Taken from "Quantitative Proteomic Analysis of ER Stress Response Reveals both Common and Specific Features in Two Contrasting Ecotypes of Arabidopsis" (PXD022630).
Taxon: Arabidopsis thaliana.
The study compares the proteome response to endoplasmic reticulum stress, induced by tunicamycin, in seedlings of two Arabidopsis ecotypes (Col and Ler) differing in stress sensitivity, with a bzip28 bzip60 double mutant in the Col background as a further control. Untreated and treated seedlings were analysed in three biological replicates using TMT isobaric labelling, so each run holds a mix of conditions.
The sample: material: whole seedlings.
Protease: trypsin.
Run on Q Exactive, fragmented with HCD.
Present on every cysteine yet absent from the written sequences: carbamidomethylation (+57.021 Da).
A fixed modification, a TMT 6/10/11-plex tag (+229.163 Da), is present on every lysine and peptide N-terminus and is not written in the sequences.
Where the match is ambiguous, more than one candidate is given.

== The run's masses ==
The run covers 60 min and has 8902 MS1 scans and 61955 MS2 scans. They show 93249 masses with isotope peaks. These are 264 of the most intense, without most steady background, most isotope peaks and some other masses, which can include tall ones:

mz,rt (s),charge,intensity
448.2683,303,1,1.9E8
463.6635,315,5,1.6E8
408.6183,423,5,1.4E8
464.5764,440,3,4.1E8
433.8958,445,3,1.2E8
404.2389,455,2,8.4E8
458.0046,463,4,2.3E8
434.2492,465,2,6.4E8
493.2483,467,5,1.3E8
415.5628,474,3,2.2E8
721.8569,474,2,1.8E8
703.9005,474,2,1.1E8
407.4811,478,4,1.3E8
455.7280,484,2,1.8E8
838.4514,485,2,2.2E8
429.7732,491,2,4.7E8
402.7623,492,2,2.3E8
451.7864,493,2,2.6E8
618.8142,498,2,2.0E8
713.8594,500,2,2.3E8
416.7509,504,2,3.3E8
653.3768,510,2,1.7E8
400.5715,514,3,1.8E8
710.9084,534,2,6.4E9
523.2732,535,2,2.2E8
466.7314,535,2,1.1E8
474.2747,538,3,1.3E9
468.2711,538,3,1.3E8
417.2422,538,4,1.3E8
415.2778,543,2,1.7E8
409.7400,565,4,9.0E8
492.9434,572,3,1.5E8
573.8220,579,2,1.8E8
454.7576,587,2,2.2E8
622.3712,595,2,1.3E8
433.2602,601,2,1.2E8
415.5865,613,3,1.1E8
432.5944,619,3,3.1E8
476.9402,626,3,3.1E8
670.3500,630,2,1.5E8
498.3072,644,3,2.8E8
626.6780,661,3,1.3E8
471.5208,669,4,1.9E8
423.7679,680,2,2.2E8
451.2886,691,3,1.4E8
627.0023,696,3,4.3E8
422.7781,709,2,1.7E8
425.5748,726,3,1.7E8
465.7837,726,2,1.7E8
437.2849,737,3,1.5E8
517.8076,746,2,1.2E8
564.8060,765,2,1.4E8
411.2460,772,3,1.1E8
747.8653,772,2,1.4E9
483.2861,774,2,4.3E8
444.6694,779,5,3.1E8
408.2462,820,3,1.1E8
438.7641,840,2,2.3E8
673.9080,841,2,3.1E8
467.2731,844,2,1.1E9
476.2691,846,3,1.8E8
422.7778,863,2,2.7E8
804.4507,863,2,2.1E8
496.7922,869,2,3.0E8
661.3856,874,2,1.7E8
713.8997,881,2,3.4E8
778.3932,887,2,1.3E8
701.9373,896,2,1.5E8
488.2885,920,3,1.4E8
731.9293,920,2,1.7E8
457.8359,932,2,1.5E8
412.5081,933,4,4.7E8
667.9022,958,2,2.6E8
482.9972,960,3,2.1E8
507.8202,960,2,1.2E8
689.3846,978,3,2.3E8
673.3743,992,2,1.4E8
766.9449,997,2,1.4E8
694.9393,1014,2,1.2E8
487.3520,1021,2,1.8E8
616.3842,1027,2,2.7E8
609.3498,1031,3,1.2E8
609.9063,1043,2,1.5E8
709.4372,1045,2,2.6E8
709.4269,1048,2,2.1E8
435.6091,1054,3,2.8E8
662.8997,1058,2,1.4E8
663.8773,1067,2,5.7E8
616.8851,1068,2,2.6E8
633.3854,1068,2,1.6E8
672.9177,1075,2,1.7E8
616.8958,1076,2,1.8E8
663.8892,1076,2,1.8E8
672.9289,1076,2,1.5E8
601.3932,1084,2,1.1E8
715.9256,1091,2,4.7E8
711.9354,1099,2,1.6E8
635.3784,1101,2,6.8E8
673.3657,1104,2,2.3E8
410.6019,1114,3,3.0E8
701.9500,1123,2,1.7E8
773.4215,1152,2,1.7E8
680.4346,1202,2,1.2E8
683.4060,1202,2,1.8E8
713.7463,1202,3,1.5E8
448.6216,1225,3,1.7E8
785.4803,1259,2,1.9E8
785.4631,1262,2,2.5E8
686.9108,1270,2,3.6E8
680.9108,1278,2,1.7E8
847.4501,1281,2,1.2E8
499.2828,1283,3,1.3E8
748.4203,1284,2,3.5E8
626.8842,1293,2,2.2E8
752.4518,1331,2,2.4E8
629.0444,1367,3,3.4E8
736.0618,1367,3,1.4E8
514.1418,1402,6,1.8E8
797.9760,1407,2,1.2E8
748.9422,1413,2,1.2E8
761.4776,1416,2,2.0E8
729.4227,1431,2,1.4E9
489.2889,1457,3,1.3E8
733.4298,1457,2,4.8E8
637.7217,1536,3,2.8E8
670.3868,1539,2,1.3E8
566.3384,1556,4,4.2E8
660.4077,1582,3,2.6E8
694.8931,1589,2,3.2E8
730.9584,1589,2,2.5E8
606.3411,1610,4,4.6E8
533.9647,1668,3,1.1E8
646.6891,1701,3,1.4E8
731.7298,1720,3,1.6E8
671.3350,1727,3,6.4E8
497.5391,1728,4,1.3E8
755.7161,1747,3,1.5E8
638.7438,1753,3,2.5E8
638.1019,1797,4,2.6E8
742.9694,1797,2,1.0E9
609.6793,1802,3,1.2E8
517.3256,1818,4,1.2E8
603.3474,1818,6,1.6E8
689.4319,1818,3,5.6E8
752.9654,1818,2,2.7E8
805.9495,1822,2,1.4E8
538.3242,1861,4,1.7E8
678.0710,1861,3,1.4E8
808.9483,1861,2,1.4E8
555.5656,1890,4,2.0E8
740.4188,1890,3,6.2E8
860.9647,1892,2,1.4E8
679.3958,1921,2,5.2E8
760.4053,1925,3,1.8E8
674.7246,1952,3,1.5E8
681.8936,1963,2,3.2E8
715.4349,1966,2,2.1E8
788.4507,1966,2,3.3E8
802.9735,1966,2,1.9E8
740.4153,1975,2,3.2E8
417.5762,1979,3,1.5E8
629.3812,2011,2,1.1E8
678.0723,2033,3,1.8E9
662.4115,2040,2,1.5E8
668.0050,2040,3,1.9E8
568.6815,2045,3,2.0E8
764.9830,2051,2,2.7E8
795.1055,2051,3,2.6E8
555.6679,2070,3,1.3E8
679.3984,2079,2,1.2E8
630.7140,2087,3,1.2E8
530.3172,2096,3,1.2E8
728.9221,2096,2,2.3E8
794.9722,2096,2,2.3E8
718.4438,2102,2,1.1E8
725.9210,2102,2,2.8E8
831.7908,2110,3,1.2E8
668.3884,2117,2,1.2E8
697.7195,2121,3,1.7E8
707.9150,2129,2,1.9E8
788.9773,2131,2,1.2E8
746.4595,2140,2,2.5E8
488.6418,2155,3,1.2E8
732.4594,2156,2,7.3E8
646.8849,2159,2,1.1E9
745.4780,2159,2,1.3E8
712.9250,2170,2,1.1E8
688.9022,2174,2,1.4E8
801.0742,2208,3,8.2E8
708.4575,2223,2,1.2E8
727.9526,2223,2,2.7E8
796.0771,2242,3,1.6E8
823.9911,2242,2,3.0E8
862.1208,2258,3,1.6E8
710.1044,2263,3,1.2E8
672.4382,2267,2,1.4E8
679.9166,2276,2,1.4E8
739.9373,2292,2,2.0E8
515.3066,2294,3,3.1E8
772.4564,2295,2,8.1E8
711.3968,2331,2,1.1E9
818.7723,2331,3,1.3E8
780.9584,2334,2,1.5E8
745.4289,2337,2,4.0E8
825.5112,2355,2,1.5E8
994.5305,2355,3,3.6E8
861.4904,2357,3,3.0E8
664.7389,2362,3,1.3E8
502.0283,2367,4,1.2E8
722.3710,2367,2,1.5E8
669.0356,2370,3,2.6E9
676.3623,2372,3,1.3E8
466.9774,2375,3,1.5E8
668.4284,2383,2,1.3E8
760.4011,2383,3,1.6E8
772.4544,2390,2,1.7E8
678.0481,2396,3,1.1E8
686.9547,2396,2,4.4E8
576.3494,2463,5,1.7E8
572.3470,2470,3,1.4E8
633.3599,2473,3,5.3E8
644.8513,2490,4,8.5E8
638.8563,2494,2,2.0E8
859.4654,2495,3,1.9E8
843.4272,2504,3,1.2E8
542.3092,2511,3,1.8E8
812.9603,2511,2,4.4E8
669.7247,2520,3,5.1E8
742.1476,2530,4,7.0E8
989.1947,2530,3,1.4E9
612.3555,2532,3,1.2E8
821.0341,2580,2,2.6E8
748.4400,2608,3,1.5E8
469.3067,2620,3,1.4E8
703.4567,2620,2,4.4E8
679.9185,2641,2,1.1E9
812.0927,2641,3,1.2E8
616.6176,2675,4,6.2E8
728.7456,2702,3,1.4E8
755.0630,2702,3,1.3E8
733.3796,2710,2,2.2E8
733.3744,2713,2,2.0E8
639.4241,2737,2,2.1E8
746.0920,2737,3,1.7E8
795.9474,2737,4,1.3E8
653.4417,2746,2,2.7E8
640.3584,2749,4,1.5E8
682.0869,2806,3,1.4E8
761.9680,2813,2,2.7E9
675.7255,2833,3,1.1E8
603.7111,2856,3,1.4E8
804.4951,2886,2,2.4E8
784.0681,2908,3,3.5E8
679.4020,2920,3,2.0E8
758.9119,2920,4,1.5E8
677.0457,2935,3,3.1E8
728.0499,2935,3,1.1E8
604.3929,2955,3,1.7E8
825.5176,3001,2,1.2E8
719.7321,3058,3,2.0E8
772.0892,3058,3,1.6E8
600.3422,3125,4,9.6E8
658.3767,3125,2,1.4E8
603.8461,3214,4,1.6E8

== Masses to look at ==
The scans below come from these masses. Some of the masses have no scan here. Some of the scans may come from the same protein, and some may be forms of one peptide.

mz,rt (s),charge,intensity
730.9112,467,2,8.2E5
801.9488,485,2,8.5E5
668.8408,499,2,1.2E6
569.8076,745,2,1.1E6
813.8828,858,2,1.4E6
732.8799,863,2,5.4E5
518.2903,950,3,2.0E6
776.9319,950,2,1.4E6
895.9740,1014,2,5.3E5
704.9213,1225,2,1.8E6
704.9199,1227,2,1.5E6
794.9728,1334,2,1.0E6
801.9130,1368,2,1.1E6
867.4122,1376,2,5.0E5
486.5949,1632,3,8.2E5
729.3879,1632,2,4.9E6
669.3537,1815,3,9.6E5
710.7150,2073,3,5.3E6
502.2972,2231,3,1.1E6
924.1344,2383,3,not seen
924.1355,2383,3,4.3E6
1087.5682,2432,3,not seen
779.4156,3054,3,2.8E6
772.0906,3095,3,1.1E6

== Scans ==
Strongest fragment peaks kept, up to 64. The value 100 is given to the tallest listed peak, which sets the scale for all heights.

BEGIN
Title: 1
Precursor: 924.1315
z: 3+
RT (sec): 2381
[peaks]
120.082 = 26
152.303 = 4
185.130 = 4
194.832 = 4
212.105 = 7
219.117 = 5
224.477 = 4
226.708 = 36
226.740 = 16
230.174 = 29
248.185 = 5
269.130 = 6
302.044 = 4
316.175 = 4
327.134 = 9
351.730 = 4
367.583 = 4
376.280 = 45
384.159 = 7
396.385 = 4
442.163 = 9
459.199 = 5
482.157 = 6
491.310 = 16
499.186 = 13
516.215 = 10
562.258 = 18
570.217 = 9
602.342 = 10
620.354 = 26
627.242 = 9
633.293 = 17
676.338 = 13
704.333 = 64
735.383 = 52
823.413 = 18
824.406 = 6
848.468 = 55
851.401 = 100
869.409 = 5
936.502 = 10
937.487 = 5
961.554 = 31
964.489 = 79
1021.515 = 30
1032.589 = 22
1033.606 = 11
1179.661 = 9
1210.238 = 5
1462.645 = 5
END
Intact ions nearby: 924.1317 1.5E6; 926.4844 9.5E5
Interpreted peaks: y1 +K = 376.280, y2 +D = 491.310, y3 +E = 620.354, y4 +D = 735.383, y5 +L = 848.468, y6 +I = 961.554, y7 +A = 1032.589, y8 +F = 1179.661, b3 +GCD = 562.258, b4 +A = 633.293, b5 +A = 704.333, b6 +F = 851.401, b7 +I = 964.489, b8 +G = 1021.515, y3-H2O = 602.342, a5 = 676.338, a6 = 823.413, a7 = 936.502, AI internal = 185.130, PN internal = 212.105, AF internal = 219.117, GPN internal = 269.130, PND internal = 327.134, GPND internal = 384.159, PNDD internal = 442.163, PNDDQ internal = 570.217, immonium F = 120.082, cleaved tag = 230.174, a6 iso1 = 824.406, y7 iso1 = 1033.606
Top hit: GCDAAFIGPNDDQFAILDEDK selected as M+1, strong; or GCDAAFIGPN[Deamidated]DDQFAILDEDK, very weak
The extra dalton could be deamidation or an isotope peak.

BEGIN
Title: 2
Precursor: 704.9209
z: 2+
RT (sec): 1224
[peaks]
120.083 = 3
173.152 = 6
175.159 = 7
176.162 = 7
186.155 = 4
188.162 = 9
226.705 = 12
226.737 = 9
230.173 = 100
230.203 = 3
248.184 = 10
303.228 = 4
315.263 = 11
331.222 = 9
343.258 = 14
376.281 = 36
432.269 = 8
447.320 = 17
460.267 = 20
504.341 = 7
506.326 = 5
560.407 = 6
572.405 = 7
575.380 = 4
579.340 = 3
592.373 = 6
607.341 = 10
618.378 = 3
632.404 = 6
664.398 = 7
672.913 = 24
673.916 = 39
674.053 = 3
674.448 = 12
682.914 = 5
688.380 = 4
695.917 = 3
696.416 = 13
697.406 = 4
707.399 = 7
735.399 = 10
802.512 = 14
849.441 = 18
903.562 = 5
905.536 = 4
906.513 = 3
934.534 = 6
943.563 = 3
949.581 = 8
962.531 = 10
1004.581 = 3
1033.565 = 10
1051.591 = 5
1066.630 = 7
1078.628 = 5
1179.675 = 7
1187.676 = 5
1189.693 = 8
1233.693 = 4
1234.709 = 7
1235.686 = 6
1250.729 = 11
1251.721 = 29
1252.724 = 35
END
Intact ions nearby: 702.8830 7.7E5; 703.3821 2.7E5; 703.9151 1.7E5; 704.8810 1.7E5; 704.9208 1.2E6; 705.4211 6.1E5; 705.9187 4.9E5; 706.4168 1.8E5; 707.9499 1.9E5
Interpreted peaks: y1 +K = 376.281, y2 +A = 447.320, y3 +L = 560.407, y4 +N = 674.448, y5 +Q = 802.512, y6 +F = 949.581, y7 +E = 1078.628, b1 +T = 331.222, b2 +E = 460.267, b3 +F = 607.341, b4 +Q = 735.399, b5 +N = 849.441, b6 +L = 962.531, b7 +A = 1033.565, a1 = 303.228, a2 = 432.269, a3 = 579.340, a4 = 707.399, a6 = 934.534, prec-H2O++ = 695.917, prec-NH3++ = 696.416, immonium F = 120.083, cleaved tag = 230.173
Top hit: TEFQNLAK, very strong

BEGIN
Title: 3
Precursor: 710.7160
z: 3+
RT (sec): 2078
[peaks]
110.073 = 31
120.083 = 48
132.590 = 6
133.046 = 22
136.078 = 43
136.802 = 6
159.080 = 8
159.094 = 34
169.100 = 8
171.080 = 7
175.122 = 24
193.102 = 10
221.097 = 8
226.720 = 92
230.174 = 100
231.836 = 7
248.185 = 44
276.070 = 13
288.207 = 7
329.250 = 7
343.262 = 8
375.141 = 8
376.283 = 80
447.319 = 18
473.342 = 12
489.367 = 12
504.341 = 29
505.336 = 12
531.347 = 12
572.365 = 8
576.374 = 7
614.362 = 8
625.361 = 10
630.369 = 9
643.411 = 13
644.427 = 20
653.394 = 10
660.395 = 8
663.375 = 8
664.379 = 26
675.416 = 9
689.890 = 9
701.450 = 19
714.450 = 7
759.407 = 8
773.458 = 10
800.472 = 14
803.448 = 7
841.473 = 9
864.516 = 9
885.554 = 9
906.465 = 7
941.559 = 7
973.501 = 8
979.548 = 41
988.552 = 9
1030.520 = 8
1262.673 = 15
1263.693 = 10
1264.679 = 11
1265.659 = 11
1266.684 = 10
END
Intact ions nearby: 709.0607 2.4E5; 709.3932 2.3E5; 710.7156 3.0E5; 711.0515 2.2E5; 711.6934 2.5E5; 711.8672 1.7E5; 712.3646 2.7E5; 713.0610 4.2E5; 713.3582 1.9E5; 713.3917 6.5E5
Interpreted peaks: y1 +K = 376.283, y2 +A = 447.319, y3 +G = 504.341, y4 +C = 664.379, b1 +L = 343.262, b3 +ST = 531.347, b4 +I = 644.427, b5 +G = 701.450, b6 +Y = 864.516, b7 +D = 979.548, DVC internal = 375.141, immonium C(cam) = 133.046, immonium Y = 136.078, cleaved tag = 230.174, y3 iso1 = 505.336
Top hit: LSTIGYDVCDLCGAK, very strong

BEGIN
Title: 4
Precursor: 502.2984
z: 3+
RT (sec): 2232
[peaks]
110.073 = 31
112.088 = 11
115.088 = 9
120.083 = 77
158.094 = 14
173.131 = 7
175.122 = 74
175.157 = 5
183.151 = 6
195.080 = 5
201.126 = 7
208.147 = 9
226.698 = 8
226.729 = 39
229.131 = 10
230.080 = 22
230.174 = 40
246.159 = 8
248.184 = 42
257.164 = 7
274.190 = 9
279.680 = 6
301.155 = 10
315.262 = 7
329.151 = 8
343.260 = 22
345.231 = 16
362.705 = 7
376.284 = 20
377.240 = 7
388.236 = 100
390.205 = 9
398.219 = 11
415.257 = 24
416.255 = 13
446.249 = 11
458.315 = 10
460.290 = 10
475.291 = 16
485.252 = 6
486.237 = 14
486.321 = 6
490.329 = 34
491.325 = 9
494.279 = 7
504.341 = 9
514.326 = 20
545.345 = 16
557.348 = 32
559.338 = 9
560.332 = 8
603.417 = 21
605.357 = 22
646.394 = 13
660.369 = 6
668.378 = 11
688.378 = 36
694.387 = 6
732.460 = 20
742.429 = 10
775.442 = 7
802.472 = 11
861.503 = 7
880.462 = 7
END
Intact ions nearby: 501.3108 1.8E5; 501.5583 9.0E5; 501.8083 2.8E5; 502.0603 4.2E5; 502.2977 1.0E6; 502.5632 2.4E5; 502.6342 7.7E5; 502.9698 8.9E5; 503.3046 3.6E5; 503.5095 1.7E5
Interpreted peaks: y1 +R = 175.122, y2 +A = 246.159, y4 +TL = 460.290, y5 +P = 557.348, b2 +ES = 446.249, b3 +I = 559.338, b4 +E = 688.378, y1-NH3 = 158.094, y2-NH3 = 229.131, ELF internal = 390.205, immonium R-NH3 = 112.088, immonium F = 120.083, cleaved tag = 230.174
Top hit: ESIELFPTLAR, very strong

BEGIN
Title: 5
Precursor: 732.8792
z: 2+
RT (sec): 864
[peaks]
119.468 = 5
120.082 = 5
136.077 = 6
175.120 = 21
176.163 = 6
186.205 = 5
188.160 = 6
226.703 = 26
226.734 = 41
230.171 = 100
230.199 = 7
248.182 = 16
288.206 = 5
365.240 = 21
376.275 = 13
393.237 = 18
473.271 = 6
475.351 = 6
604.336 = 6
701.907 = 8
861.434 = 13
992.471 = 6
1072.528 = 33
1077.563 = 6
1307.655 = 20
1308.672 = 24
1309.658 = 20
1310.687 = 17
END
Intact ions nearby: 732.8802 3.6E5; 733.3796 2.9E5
Interpreted peaks: y1 +R = 175.120, y9 = 1072.528, b1 +Y = 393.237, b3 +PN = 604.336, b5 +EQ = 861.434, b6 +M = 992.471, a1 = 365.240, immonium Y = 136.077, cleaved tag = 230.171
Top hit: YPNEQMLGQR, strong

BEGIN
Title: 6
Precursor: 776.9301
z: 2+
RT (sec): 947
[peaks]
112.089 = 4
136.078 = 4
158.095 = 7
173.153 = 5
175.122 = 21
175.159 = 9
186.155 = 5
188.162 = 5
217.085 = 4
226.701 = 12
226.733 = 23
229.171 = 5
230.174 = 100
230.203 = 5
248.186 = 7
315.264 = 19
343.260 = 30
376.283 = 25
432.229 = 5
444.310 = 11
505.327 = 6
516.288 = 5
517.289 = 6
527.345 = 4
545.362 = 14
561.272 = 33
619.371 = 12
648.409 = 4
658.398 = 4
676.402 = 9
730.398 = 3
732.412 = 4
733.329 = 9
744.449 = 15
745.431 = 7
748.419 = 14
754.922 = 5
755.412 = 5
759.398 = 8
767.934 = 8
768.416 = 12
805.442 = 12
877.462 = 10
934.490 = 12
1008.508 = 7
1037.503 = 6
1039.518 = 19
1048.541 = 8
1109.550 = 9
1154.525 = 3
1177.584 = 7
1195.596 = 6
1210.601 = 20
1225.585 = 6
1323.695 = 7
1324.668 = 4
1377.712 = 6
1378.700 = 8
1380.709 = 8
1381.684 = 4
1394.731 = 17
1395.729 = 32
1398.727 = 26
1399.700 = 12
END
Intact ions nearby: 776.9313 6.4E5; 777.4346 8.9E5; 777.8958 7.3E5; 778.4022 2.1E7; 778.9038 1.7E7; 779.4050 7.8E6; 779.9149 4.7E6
Interpreted peaks: y1 +K = 376.283, y2 +E = 505.327, y3 +N = 619.371, y4 +E = 748.419, y5 +E = 877.462, y6 +M = 1008.508, y7 +T = 1109.550, y8 +T = 1210.601, b1 +L = 343.260, b2 +T = 444.310, b3 +T = 545.362, b4 +M = 676.402, b5 +E = 805.442, b6 +E = 934.490, b7 +N = 1048.541, b8 +E = 1177.584, y4-H2O = 730.398, b3-H2O = 527.345, b4-H2O = 658.398, a1 = 315.264, a4 = 648.409, prec-H2O++ = 767.934, prec-NH3++ = 768.416, cleaved tag = 230.174
Top hit: LTTMEENEK, very strong

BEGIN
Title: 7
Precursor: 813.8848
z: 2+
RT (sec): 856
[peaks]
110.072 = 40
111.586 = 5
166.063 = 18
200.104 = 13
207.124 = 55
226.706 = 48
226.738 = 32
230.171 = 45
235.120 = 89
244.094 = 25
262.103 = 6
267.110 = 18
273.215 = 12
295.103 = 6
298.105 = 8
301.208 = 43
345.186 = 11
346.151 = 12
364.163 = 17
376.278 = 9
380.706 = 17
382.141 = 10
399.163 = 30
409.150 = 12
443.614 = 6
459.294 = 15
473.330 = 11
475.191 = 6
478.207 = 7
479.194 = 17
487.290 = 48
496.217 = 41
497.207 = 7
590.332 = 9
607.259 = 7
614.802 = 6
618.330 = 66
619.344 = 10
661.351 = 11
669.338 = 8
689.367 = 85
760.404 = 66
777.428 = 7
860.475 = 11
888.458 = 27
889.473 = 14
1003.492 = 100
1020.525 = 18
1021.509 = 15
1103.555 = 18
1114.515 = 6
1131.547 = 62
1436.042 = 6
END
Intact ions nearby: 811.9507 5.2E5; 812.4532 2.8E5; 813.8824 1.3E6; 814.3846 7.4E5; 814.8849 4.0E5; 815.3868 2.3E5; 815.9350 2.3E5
Interpreted peaks: y2 +EN = 262.103, y3 +H = 399.163, y4 +P = 496.217, b1 +A = 301.208, b2 +W = 487.290, b3 +M = 618.330, b4 +A = 689.367, b5 +A = 760.404, b6 +Q = 888.458, b7 +D = 1003.492, b8 +Q = 1131.547, y2-H2O = 244.094, y3-NH3 = 382.141, y4-H2O = 478.207, y4-NH3 = 479.194, b8-NH3 = 1114.515, a1 = 273.215, a2 = 459.294, a3 = 590.332, a6 = 860.475, a8 = 1103.555, AQ internal = 200.104, PH-CO internal = 207.124, PH internal = 235.120, HE internal = 267.110, PHE-H2O internal = 346.151, PHE internal = 364.163, immonium H = 110.072, cleaved tag = 230.171, b3 iso1 = 619.344, b6 iso1 = 889.473
Top hit: AWMAAQDQPHEN, strong

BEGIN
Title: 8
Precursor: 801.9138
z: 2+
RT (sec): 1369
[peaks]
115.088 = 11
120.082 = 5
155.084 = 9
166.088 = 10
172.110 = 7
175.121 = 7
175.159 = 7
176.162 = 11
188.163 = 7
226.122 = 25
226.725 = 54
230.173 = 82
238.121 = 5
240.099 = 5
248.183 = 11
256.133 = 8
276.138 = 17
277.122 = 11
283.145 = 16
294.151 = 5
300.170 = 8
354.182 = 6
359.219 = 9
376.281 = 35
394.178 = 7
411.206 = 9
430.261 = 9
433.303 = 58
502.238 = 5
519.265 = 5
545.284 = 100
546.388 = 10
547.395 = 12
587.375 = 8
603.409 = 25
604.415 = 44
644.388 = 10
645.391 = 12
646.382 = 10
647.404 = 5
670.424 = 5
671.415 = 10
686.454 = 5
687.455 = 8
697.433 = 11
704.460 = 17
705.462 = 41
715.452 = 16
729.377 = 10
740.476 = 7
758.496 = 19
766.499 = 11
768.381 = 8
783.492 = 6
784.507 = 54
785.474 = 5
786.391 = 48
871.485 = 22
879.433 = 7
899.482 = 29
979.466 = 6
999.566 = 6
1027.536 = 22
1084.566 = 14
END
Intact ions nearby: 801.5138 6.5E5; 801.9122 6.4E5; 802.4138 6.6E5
Interpreted peaks: y1 +F = 166.088, y2 +Q = 294.151, y4 +PQ = 519.265, b1 +E = 359.219, b2 +A = 430.261, b3 +D = 545.284, b5 +PS = 729.377, b6 +G = 786.391, b7 +I = 899.482, b8 +Q = 1027.536, b9 +G = 1084.566, y2-H2O = 276.138, y2-NH3 = 277.122, y4-NH3 = 502.238, b6-H2O = 768.381, a7 = 871.485, QGP internal = 283.145, PQQ internal = 354.182, QGPQ internal = 411.206, immonium F = 120.082, cleaved tag = 230.173
Top hit: EADPSGIQGPQQF, very strong

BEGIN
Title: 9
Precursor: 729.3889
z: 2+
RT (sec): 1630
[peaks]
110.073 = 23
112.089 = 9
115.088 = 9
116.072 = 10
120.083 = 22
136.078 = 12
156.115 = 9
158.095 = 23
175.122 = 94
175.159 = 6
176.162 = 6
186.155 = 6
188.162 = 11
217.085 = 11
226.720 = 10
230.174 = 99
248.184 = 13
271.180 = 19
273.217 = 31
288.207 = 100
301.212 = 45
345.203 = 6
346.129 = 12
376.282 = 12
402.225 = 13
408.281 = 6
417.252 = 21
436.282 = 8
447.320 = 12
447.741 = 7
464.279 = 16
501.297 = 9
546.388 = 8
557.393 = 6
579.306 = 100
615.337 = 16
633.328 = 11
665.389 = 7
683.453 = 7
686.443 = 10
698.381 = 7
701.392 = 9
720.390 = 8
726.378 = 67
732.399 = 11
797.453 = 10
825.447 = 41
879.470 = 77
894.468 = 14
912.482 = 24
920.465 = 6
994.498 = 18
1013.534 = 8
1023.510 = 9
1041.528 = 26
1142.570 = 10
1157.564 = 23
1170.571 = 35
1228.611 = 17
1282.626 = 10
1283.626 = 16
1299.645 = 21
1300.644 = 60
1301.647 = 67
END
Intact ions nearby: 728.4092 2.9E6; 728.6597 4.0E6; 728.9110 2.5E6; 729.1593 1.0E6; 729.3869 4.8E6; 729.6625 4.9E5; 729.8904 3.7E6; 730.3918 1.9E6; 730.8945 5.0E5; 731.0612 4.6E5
Interpreted peaks: y1 +R = 175.122, y2 +I = 288.207, y3 +E = 417.252, y5 +SQ[Deamidated] = 633.328, y6 +V = 732.399, y7 +F = 879.470, y8 +D = 994.498, y9 +Y = 1157.564, b1 +A = 301.212, b2 +Y = 464.279, b3 +D = 579.306, b4 +F = 726.378, b5 +V = 825.447, b6 +S = 912.482, b7 +Q[Deamidated] = 1041.528, b8 +E = 1170.571, y1-NH3 = 158.095, y2-NH3 = 271.180, b6-H2O = 894.468, b7-H2O = 1023.510, a1 = 273.217, a2 = 436.282, a4 = 698.381, a5 = 797.453, a7 = 1013.534, a8 = 1142.570, prec-H2O++ = 720.390, SQ[Deamidated] internal = 217.085, SQ[Deamidated]E internal = 346.129, immonium R-NH3 = 112.089, immonium F = 120.083, immonium Y = 136.078, cleaved tag = 230.174
Top hit: AYDFVSQ[Deamidated]EIR, very strong

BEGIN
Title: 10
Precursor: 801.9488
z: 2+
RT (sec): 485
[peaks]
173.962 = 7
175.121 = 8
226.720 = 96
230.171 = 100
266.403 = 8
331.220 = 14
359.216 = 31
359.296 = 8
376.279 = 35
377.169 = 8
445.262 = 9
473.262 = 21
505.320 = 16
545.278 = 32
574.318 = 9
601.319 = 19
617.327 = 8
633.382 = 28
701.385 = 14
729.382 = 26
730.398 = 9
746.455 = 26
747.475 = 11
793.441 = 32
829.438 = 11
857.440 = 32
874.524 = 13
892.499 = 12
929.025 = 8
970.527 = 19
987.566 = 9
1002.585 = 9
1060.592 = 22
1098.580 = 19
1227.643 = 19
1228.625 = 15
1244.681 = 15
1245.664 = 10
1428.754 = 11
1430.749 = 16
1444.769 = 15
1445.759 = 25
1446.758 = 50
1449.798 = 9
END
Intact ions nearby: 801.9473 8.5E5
Interpreted peaks: y1 +K = 376.279, y2 +E = 505.320, y3 +Q = 633.382, y4 +L = 746.455, y5 +Q = 874.524, y6 +Q = 1002.585, y8 +NQ = 1244.681, b1 +E = 359.216, b2 +N = 473.262, b3 +Q = 601.319, b4 +Q = 729.382, b5 +Q = 857.440, b6 +L = 970.527, b7 +Q = 1098.580, b8 +E = 1227.643, a1 = 331.220, a2 = 445.262, a4 = 701.385, a5 = 829.438, prec-NH3++ = 793.441, cleaved tag = 230.171, y8 iso1 = 1245.664
Top hit: ENQQQLQEK, strong

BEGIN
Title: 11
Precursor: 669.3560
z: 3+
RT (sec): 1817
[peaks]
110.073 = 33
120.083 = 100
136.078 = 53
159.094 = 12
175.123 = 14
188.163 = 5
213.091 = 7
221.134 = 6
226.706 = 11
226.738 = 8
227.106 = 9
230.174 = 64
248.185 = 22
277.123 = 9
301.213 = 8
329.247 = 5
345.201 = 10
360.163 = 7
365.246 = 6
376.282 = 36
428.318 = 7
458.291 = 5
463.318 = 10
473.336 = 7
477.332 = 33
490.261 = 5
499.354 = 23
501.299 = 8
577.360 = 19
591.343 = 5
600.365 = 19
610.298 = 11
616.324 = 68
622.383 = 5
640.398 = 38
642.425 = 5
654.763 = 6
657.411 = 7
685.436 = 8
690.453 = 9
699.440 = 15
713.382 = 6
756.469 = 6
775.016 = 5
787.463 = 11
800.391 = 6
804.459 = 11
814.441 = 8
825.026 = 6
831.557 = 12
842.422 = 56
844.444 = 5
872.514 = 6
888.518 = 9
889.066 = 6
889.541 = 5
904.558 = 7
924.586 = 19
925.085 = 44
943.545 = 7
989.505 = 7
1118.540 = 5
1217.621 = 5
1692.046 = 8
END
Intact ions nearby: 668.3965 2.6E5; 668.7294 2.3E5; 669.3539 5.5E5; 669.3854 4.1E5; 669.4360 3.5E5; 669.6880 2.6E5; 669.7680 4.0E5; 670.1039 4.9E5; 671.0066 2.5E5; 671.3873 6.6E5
Interpreted peaks: y1 +K = 376.282, y2 +T = 477.332, y3 +Y = 640.398, y4 +F = 787.463, y5 +T = 888.518, b1 +A = 301.213, b3 +AE = 501.299, b4 +D = 616.324, b5 +P = 713.382, b6 +E = 842.422, b7 +F = 989.505, b8 +E = 1118.540, y3-H2O = 622.383, DP internal = 213.091, PE internal = 227.106, EF internal = 277.123, immonium F = 120.083, immonium Y = 136.078, cleaved tag = 230.174
Top hit: AAEDPEFETFYTK, very strong

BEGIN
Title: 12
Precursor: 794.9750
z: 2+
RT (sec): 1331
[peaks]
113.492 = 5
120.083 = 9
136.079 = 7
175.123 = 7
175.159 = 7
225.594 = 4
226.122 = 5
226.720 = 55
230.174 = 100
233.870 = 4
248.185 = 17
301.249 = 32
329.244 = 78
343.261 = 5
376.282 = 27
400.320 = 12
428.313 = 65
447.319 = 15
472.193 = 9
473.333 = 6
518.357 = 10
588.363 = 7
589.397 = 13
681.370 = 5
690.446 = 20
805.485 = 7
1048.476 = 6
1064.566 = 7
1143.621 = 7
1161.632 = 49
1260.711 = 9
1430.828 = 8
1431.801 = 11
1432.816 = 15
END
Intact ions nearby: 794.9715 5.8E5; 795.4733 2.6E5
Interpreted peaks: y1 +K = 376.282, y2 +A = 447.319, y3 +A = 518.357, y4 +A = 589.397, y5 +T = 690.446, y9 = 1064.566, y10 +P = 1161.632, y11 +V = 1260.711, b1 +V = 329.244, b2 +V = 428.313, y10-H2O = 1143.621, a1 = 301.249, a2 = 400.320, PGA internal = 226.122, PGAMD internal = 472.193, cleaved tag = 230.174
Top hit: VVPGAMDTAAAK, very strong

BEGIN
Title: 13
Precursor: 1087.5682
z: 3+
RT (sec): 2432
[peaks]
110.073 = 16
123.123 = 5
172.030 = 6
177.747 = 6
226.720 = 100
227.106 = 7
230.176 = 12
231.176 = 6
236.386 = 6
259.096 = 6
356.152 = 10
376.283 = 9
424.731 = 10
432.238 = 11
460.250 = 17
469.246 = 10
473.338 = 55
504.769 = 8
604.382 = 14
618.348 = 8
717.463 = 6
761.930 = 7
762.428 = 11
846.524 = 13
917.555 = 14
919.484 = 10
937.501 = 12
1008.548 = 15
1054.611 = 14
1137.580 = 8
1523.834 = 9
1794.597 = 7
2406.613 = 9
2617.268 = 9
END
Interpreted peaks: y1 +K = 376.283, y2 +P = 473.338, y3 +M = 604.382, y4 +L = 717.463, y5 +E = 846.524, y6 +A = 917.555, y7 +H = 1054.611, y11++ = 761.930, b2 +SD = 432.238, b4 +VS = 618.348, b7 +FTA = 937.501, b8 +A = 1008.548, b9 +E = 1137.580, b7-H2O = 919.484, PE internal = 227.106, EE internal = 259.096, PEE internal = 356.152, LPEE internal = 469.246, immonium H = 110.073, cleaved tag = 230.176, y11++ iso1 = 762.428
Top hit: SDVSFTAAEEEETLPEELHAELMPK, very strong

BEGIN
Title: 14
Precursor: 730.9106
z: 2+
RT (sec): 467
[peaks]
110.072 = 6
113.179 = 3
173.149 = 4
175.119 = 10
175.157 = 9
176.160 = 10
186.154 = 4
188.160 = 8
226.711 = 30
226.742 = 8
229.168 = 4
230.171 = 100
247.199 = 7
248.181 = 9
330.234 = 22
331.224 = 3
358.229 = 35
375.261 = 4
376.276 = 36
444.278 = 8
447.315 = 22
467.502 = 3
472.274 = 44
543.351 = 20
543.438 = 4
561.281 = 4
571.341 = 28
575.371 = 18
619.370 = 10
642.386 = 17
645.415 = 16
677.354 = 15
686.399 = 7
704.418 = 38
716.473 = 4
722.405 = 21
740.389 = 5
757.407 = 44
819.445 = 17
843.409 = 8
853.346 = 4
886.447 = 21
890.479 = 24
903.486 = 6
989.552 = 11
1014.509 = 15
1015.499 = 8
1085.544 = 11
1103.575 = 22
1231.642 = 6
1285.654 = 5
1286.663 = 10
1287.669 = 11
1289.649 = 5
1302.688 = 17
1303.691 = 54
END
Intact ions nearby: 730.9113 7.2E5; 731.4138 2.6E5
Interpreted peaks: y1 +K = 376.276, y2 +A = 447.315, y3 +Q = 575.371, y4 +E = 704.418, y5 +D = 819.445, y6 +A = 890.479, y7 +V = 989.552, y8 +N = 1103.575, b1 +Q = 358.229, b2 +N = 472.274, b3 +V = 571.341, b4 +A = 642.386, b5 +D = 757.407, b6 +E = 886.447, b7 +Q = 1014.509, b8 +A = 1085.544, y4-H2O = 686.399, b5-NH3 = 740.389, a1 = 330.234, a2 = 444.278, a3 = 543.351, prec-NH3++ = 722.405, cleaved tag = 230.171, b7 iso1 = 1015.499
Top hit: QNVADEQAK, strong

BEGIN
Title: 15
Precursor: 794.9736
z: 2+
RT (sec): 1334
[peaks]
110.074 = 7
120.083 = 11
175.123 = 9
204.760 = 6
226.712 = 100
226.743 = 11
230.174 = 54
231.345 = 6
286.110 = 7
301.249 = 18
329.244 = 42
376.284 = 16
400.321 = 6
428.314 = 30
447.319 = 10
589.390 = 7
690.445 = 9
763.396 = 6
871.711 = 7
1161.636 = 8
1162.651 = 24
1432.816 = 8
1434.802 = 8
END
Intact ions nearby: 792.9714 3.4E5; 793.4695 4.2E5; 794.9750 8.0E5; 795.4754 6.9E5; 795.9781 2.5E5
The same precursor as scan 12 and at about the same time. The peaks in common include scan 12's b1, b2, y1, y2, y4, y5 and y10.
Interpreted peaks: y1 +K = 376.284, y2 +A = 447.319, y4 +AA = 589.390, y5 +T = 690.445, y10 = 1161.636, b1 +V = 329.244, b2 +V = 428.314, a1 = 301.249, a2 = 400.321, cleaved tag = 230.174
Top hit: VVPGAMDTAAAK, very strong

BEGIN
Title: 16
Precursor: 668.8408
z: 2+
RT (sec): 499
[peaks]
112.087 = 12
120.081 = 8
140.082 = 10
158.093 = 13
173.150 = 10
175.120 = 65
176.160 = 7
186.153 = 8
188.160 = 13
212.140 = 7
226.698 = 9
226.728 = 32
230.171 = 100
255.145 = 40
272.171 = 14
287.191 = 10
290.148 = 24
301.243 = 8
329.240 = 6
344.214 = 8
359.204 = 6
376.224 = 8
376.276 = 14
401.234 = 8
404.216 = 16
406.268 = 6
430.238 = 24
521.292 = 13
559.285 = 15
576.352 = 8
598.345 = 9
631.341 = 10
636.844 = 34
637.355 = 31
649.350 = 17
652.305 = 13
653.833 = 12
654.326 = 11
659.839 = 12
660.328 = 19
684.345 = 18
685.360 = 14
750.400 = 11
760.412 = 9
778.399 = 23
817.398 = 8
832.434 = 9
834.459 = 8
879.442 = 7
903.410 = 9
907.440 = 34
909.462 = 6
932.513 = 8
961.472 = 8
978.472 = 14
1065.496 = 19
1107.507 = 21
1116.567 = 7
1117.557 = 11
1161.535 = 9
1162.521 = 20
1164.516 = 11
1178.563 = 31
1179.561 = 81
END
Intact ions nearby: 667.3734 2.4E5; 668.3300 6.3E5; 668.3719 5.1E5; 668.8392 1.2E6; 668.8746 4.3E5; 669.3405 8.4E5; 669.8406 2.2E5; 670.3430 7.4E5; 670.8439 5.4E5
Interpreted peaks: y1 +R = 175.120, y2 +P = 272.171, y3 +S = 359.204, y4 +A = 430.238, y5 +E = 559.285, y8 +SQE = 903.410, b1 +G = 287.191, b3 +FS = 521.292, b4 +Q = 649.350, b5 +E = 778.399, b6 +E = 907.440, b7 +A = 978.472, b8 +S = 1065.496, y1-NH3 = 158.093, y2-NH3 = 255.145, b4-H2O = 631.341, b7-NH3 = 961.472, a2 = 406.268, a5 = 750.400, a6 = 879.442, prec-H2O++ = 659.839, prec-NH3++ = 660.328, immonium R-NH3 = 112.087, immonium F = 120.081, cleaved tag = 230.171
Top hit: GFSQEEASPR, strong

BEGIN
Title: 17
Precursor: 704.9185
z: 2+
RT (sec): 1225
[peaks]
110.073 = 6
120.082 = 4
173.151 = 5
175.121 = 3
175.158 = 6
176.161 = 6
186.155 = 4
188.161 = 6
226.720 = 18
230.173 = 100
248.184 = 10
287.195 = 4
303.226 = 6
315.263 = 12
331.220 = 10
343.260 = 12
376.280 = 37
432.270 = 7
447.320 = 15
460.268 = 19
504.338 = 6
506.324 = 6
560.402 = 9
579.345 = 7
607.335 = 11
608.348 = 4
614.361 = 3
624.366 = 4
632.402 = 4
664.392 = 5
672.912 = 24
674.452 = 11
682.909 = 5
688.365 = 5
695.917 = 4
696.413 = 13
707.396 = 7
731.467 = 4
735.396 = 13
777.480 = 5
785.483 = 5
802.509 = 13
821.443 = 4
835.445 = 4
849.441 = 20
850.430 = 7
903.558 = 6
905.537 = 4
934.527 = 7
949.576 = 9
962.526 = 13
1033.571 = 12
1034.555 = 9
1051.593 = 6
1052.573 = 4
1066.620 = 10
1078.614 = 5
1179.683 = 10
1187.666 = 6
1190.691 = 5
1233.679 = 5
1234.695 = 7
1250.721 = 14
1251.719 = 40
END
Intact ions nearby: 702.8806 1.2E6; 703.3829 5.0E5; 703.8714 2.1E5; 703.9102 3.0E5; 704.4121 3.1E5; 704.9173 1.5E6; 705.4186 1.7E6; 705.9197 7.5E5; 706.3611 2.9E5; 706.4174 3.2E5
Same precursor as scan 2 and at about the same time. Recurring here: that scan's b7, y1, y2, y3, y4, y5, y6 and y7.
Interpreted peaks: y1 +K = 376.280, y2 +A = 447.320, y3 +L = 560.402, y4 +N = 674.452, y5 +Q = 802.509, y6 +F = 949.576, y7 +E = 1078.614, b1 +T = 331.220, b2 +E = 460.268, b3 +F = 607.335, b4 +Q = 735.396, b5 +N = 849.441, b6 +L = 962.526, b7 +A = 1033.571, y5-NH3 = 785.483, a1 = 303.226, a2 = 432.270, a3 = 579.345, a4 = 707.396, a5 = 821.443, a6 = 934.527, prec-H2O++ = 695.917, prec-NH3++ = 696.413, immonium F = 120.082, cleaved tag = 230.173, b3 iso1 = 608.348, b5 iso1 = 850.430
Top hit: TEFQNLAK, very strong

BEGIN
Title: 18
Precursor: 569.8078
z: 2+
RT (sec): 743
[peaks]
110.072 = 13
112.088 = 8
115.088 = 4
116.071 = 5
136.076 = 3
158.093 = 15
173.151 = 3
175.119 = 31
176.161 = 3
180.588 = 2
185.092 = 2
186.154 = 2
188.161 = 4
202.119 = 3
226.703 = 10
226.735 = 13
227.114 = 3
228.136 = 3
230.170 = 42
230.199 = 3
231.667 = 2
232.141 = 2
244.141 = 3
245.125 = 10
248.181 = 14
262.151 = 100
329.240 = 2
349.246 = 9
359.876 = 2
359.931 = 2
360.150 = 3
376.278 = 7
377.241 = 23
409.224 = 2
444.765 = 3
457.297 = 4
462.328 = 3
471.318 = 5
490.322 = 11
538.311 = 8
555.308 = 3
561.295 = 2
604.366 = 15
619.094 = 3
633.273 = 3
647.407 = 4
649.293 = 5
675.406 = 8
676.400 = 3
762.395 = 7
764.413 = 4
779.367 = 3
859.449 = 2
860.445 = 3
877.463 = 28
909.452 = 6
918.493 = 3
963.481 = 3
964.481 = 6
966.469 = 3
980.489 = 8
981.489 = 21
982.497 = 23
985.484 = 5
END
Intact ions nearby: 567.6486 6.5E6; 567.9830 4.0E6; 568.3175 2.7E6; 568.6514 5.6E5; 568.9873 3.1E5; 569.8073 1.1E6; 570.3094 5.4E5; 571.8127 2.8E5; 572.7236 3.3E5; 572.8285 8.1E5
Interpreted peaks: y1 +R = 175.119, y2 +S = 262.151, y6 = 649.293, b1 +F = 377.241, b2 +I = 490.322, b3 +N = 604.366, b4 +A = 675.406, b6 +SD = 877.463, b7 +S = 964.481, y1-NH3 = 158.093, y2-H2O = 244.141, y2-NH3 = 245.125, y3-NH3 = 360.150, b6-H2O = 859.449, b6-NH3 = 860.445, a1 = 349.246, a2 = 462.328, a4 = 647.407, prec-NH3++ = 561.295, IN internal = 228.136, immonium R-NH3 = 112.088, cleaved tag = 230.170, b4 iso1 = 676.400
Top hit: FINASDSR, strong

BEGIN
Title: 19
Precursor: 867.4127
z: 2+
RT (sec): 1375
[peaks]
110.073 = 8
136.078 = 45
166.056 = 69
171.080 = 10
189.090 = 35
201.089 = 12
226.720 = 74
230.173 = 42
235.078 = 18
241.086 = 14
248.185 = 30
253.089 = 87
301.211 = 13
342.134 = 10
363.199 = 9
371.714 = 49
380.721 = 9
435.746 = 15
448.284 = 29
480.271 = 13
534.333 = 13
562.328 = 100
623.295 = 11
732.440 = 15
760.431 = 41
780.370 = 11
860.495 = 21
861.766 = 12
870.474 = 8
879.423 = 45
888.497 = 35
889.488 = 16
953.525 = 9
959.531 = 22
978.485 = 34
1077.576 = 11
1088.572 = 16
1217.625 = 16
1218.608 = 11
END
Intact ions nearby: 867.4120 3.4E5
Interpreted peaks: y1 +M[Oxidation] = 166.056, y2 +S = 253.089, b1 +A = 301.211, b2 +F = 448.284, b3 +N = 562.328, b5 +PT = 760.431, b6 +Q = 888.497, b7 +A = 959.531, b8 +E = 1088.572, b9 +E = 1217.625, y2-CH4SO = 189.090, y2-H2O = 235.078, b6-H2O = 870.474, a3 = 534.333, a5 = 732.440, a6 = 860.495, AE internal = 201.089, immonium Y = 136.078, cleaved tag = 230.173, b6 iso1 = 889.488
Top hit: AFNPTQAEETYSM[Oxidation], very strong

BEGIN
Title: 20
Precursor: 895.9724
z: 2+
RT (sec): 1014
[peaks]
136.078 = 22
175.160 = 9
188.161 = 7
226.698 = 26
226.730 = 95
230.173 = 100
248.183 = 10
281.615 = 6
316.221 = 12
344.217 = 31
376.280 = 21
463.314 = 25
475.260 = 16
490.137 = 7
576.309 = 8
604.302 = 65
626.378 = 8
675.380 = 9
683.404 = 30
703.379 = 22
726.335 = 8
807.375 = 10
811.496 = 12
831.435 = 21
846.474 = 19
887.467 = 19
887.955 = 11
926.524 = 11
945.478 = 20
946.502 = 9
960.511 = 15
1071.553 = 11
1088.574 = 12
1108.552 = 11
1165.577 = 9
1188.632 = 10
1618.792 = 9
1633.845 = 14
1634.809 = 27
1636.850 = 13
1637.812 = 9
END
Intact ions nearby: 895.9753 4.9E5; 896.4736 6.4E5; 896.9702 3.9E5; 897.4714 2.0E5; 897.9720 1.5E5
Interpreted peaks: y1 +K = 376.280, y2 +S = 463.314, y3 +Y = 626.378, y4 +G = 683.404, y5 +Y = 846.474, y6 +N = 960.511, y7 +Q = 1088.574, b1 +N = 344.217, b2 +M = 475.260, b3 +E = 604.302, b4 +V = 703.379, b5 +Q = 831.435, b6 +N = 945.478, b7 +Y = 1108.552, b8 +G = 1165.577, y7-NH3 = 1071.553, a1 = 316.221, a3 = 576.309, a4 = 675.380, prec-NH3++ = 887.467, immonium Y = 136.078, cleaved tag = 230.173, prec-NH3++ iso1 = 887.955
Top hit: NMEVQNYGYSK, very strong

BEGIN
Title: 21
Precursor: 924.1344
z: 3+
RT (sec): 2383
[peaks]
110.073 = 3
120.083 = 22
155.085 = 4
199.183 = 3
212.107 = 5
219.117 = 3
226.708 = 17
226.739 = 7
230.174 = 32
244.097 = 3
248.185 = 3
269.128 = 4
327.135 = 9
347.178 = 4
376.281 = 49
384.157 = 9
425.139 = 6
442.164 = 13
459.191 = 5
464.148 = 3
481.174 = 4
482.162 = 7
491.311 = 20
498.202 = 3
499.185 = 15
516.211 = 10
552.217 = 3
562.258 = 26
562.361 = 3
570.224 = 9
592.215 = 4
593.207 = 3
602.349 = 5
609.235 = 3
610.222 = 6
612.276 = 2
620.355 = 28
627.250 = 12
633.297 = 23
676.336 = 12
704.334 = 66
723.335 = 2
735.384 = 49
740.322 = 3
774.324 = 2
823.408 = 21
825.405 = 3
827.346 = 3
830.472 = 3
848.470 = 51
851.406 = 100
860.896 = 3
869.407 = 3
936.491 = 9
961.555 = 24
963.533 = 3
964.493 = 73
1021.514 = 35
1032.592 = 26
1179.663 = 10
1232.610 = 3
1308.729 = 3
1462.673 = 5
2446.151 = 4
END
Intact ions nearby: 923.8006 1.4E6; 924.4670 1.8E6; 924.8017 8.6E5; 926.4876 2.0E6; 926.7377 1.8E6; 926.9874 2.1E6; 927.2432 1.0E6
Interpreted peaks: y1 +K = 376.281, y2 +D = 491.311, y3 +E = 620.355, y4 +D = 735.384, y5 +L = 848.470, y6 +I = 961.555, y7 +A = 1032.592, y8 +F = 1179.663, b3 +GCD = 562.258, b4 +A = 633.297, b5 +A = 704.334, b6 +F = 851.406, b7 +I = 964.493, b8 +G = 1021.514, b10 +PN = 1232.610, b12 +DD = 1462.673, y3-H2O = 602.349, a5 = 676.336, a6 = 823.408, a7 = 936.491, GP internal = 155.085, PN internal = 212.107, AF internal = 219.117, DQ internal = 244.097, GPN internal = 269.128, PND internal = 327.135, QFA internal = 347.178, GPND internal = 384.157, PNDD internal = 442.164, PNDDQ internal = 570.224, immonium F = 120.083, cleaved tag = 230.174
Top hit: GCDAAFIGPNDDQFAILDEDK selected as M+1, very strong

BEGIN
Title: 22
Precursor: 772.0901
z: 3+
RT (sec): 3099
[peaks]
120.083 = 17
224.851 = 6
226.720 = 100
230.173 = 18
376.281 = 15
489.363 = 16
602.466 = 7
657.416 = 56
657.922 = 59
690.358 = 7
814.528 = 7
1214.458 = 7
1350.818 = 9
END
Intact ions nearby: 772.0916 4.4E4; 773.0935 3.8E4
Interpreted peaks: none
Top hit: unknown

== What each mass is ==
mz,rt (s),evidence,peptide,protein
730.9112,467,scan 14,QNVADEQAK,TWD40-1
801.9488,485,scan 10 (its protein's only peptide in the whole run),ENQQQLQEK,PIN4 (rests on one peptide)
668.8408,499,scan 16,GFSQEEASPR,LACS2
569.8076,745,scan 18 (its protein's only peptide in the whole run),FINASDSR,NFS2 (rests on one peptide)
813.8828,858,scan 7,AWMAAQDQPHEN,psbD
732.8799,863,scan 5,YPNEQMLGQR,LACS2
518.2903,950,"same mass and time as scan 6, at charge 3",LTTMEENEK,TWD40-1
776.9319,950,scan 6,LTTMEENEK,TWD40-1
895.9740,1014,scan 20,NMEVQNYGYSK,TWD40-1
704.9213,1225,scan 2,TEFQNLAK,At5g58770
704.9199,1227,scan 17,TEFQNLAK,At5g58770
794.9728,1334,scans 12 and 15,VVPGAMDTAAAK,SDP6
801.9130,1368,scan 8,EADPSGIQGPQQF,TWD40-1
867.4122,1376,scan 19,AFNPTQAEETYSM[Oxidation],psbD
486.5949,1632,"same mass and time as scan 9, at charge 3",AYDFVSQ[Deamidated]EIR,psbD
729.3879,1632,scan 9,AYDFVSQ[Deamidated]EIR,psbD
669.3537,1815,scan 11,AAEDPEFETFYTK,psbD
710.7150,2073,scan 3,LSTIGYDVCDLCGAK,TWD40-1
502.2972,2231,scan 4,ESIELFPTLAR,SDP6
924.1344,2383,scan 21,GCDAAFIGPNDDQFAILDEDK selected as M+1,TWD40-1
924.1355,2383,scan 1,GCDAAFIGPNDDQFAILDEDK selected as M+1,TWD40-1
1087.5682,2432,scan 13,SDVSFTAAEEEETLPEELHAELMPK,At5g58770
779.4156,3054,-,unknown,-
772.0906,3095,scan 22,unknown,-

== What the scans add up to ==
- Scans 1, 3, 6, 8, 14, 20 and 21: 6 peptides of Transducin/WD40 repeat-like superfamily protein (TWD40-1, F4J0P2). These scans cover residues 555-575, 586-594, 605-617, 1115-1123, 1504-1514 and 1566-1580 of its 1614 residues.
- Scans 2, 13 and 17: 2 peptides of Dehydrodolichyl diphosphate synthase 2 (At5g58770, Q56Y11). These scans cover residues 55-79 and 155-162 of its 310 residues.
- Scans 4, 12 and 15: 2 peptides of Glycerol-3-phosphate dehydrogenase SDP6, mitochondrial (SDP6, Q9SS48). These scans cover residues 203-213 and 501-512 of its 629 residues.
- Scans 5 and 16: 2 peptides of Long chain acyl-CoA synthetase 2 (LACS2, Q9XIA9). These scans cover residues 58-67 and 362-371 of its 665 residues.
- Scans 7, 9, 11 and 19: 4 peptides of Photosystem II D2 protein (psbD, P56761). These scans cover residues 235-247, 296-318 and 328-339 of its 353 residues.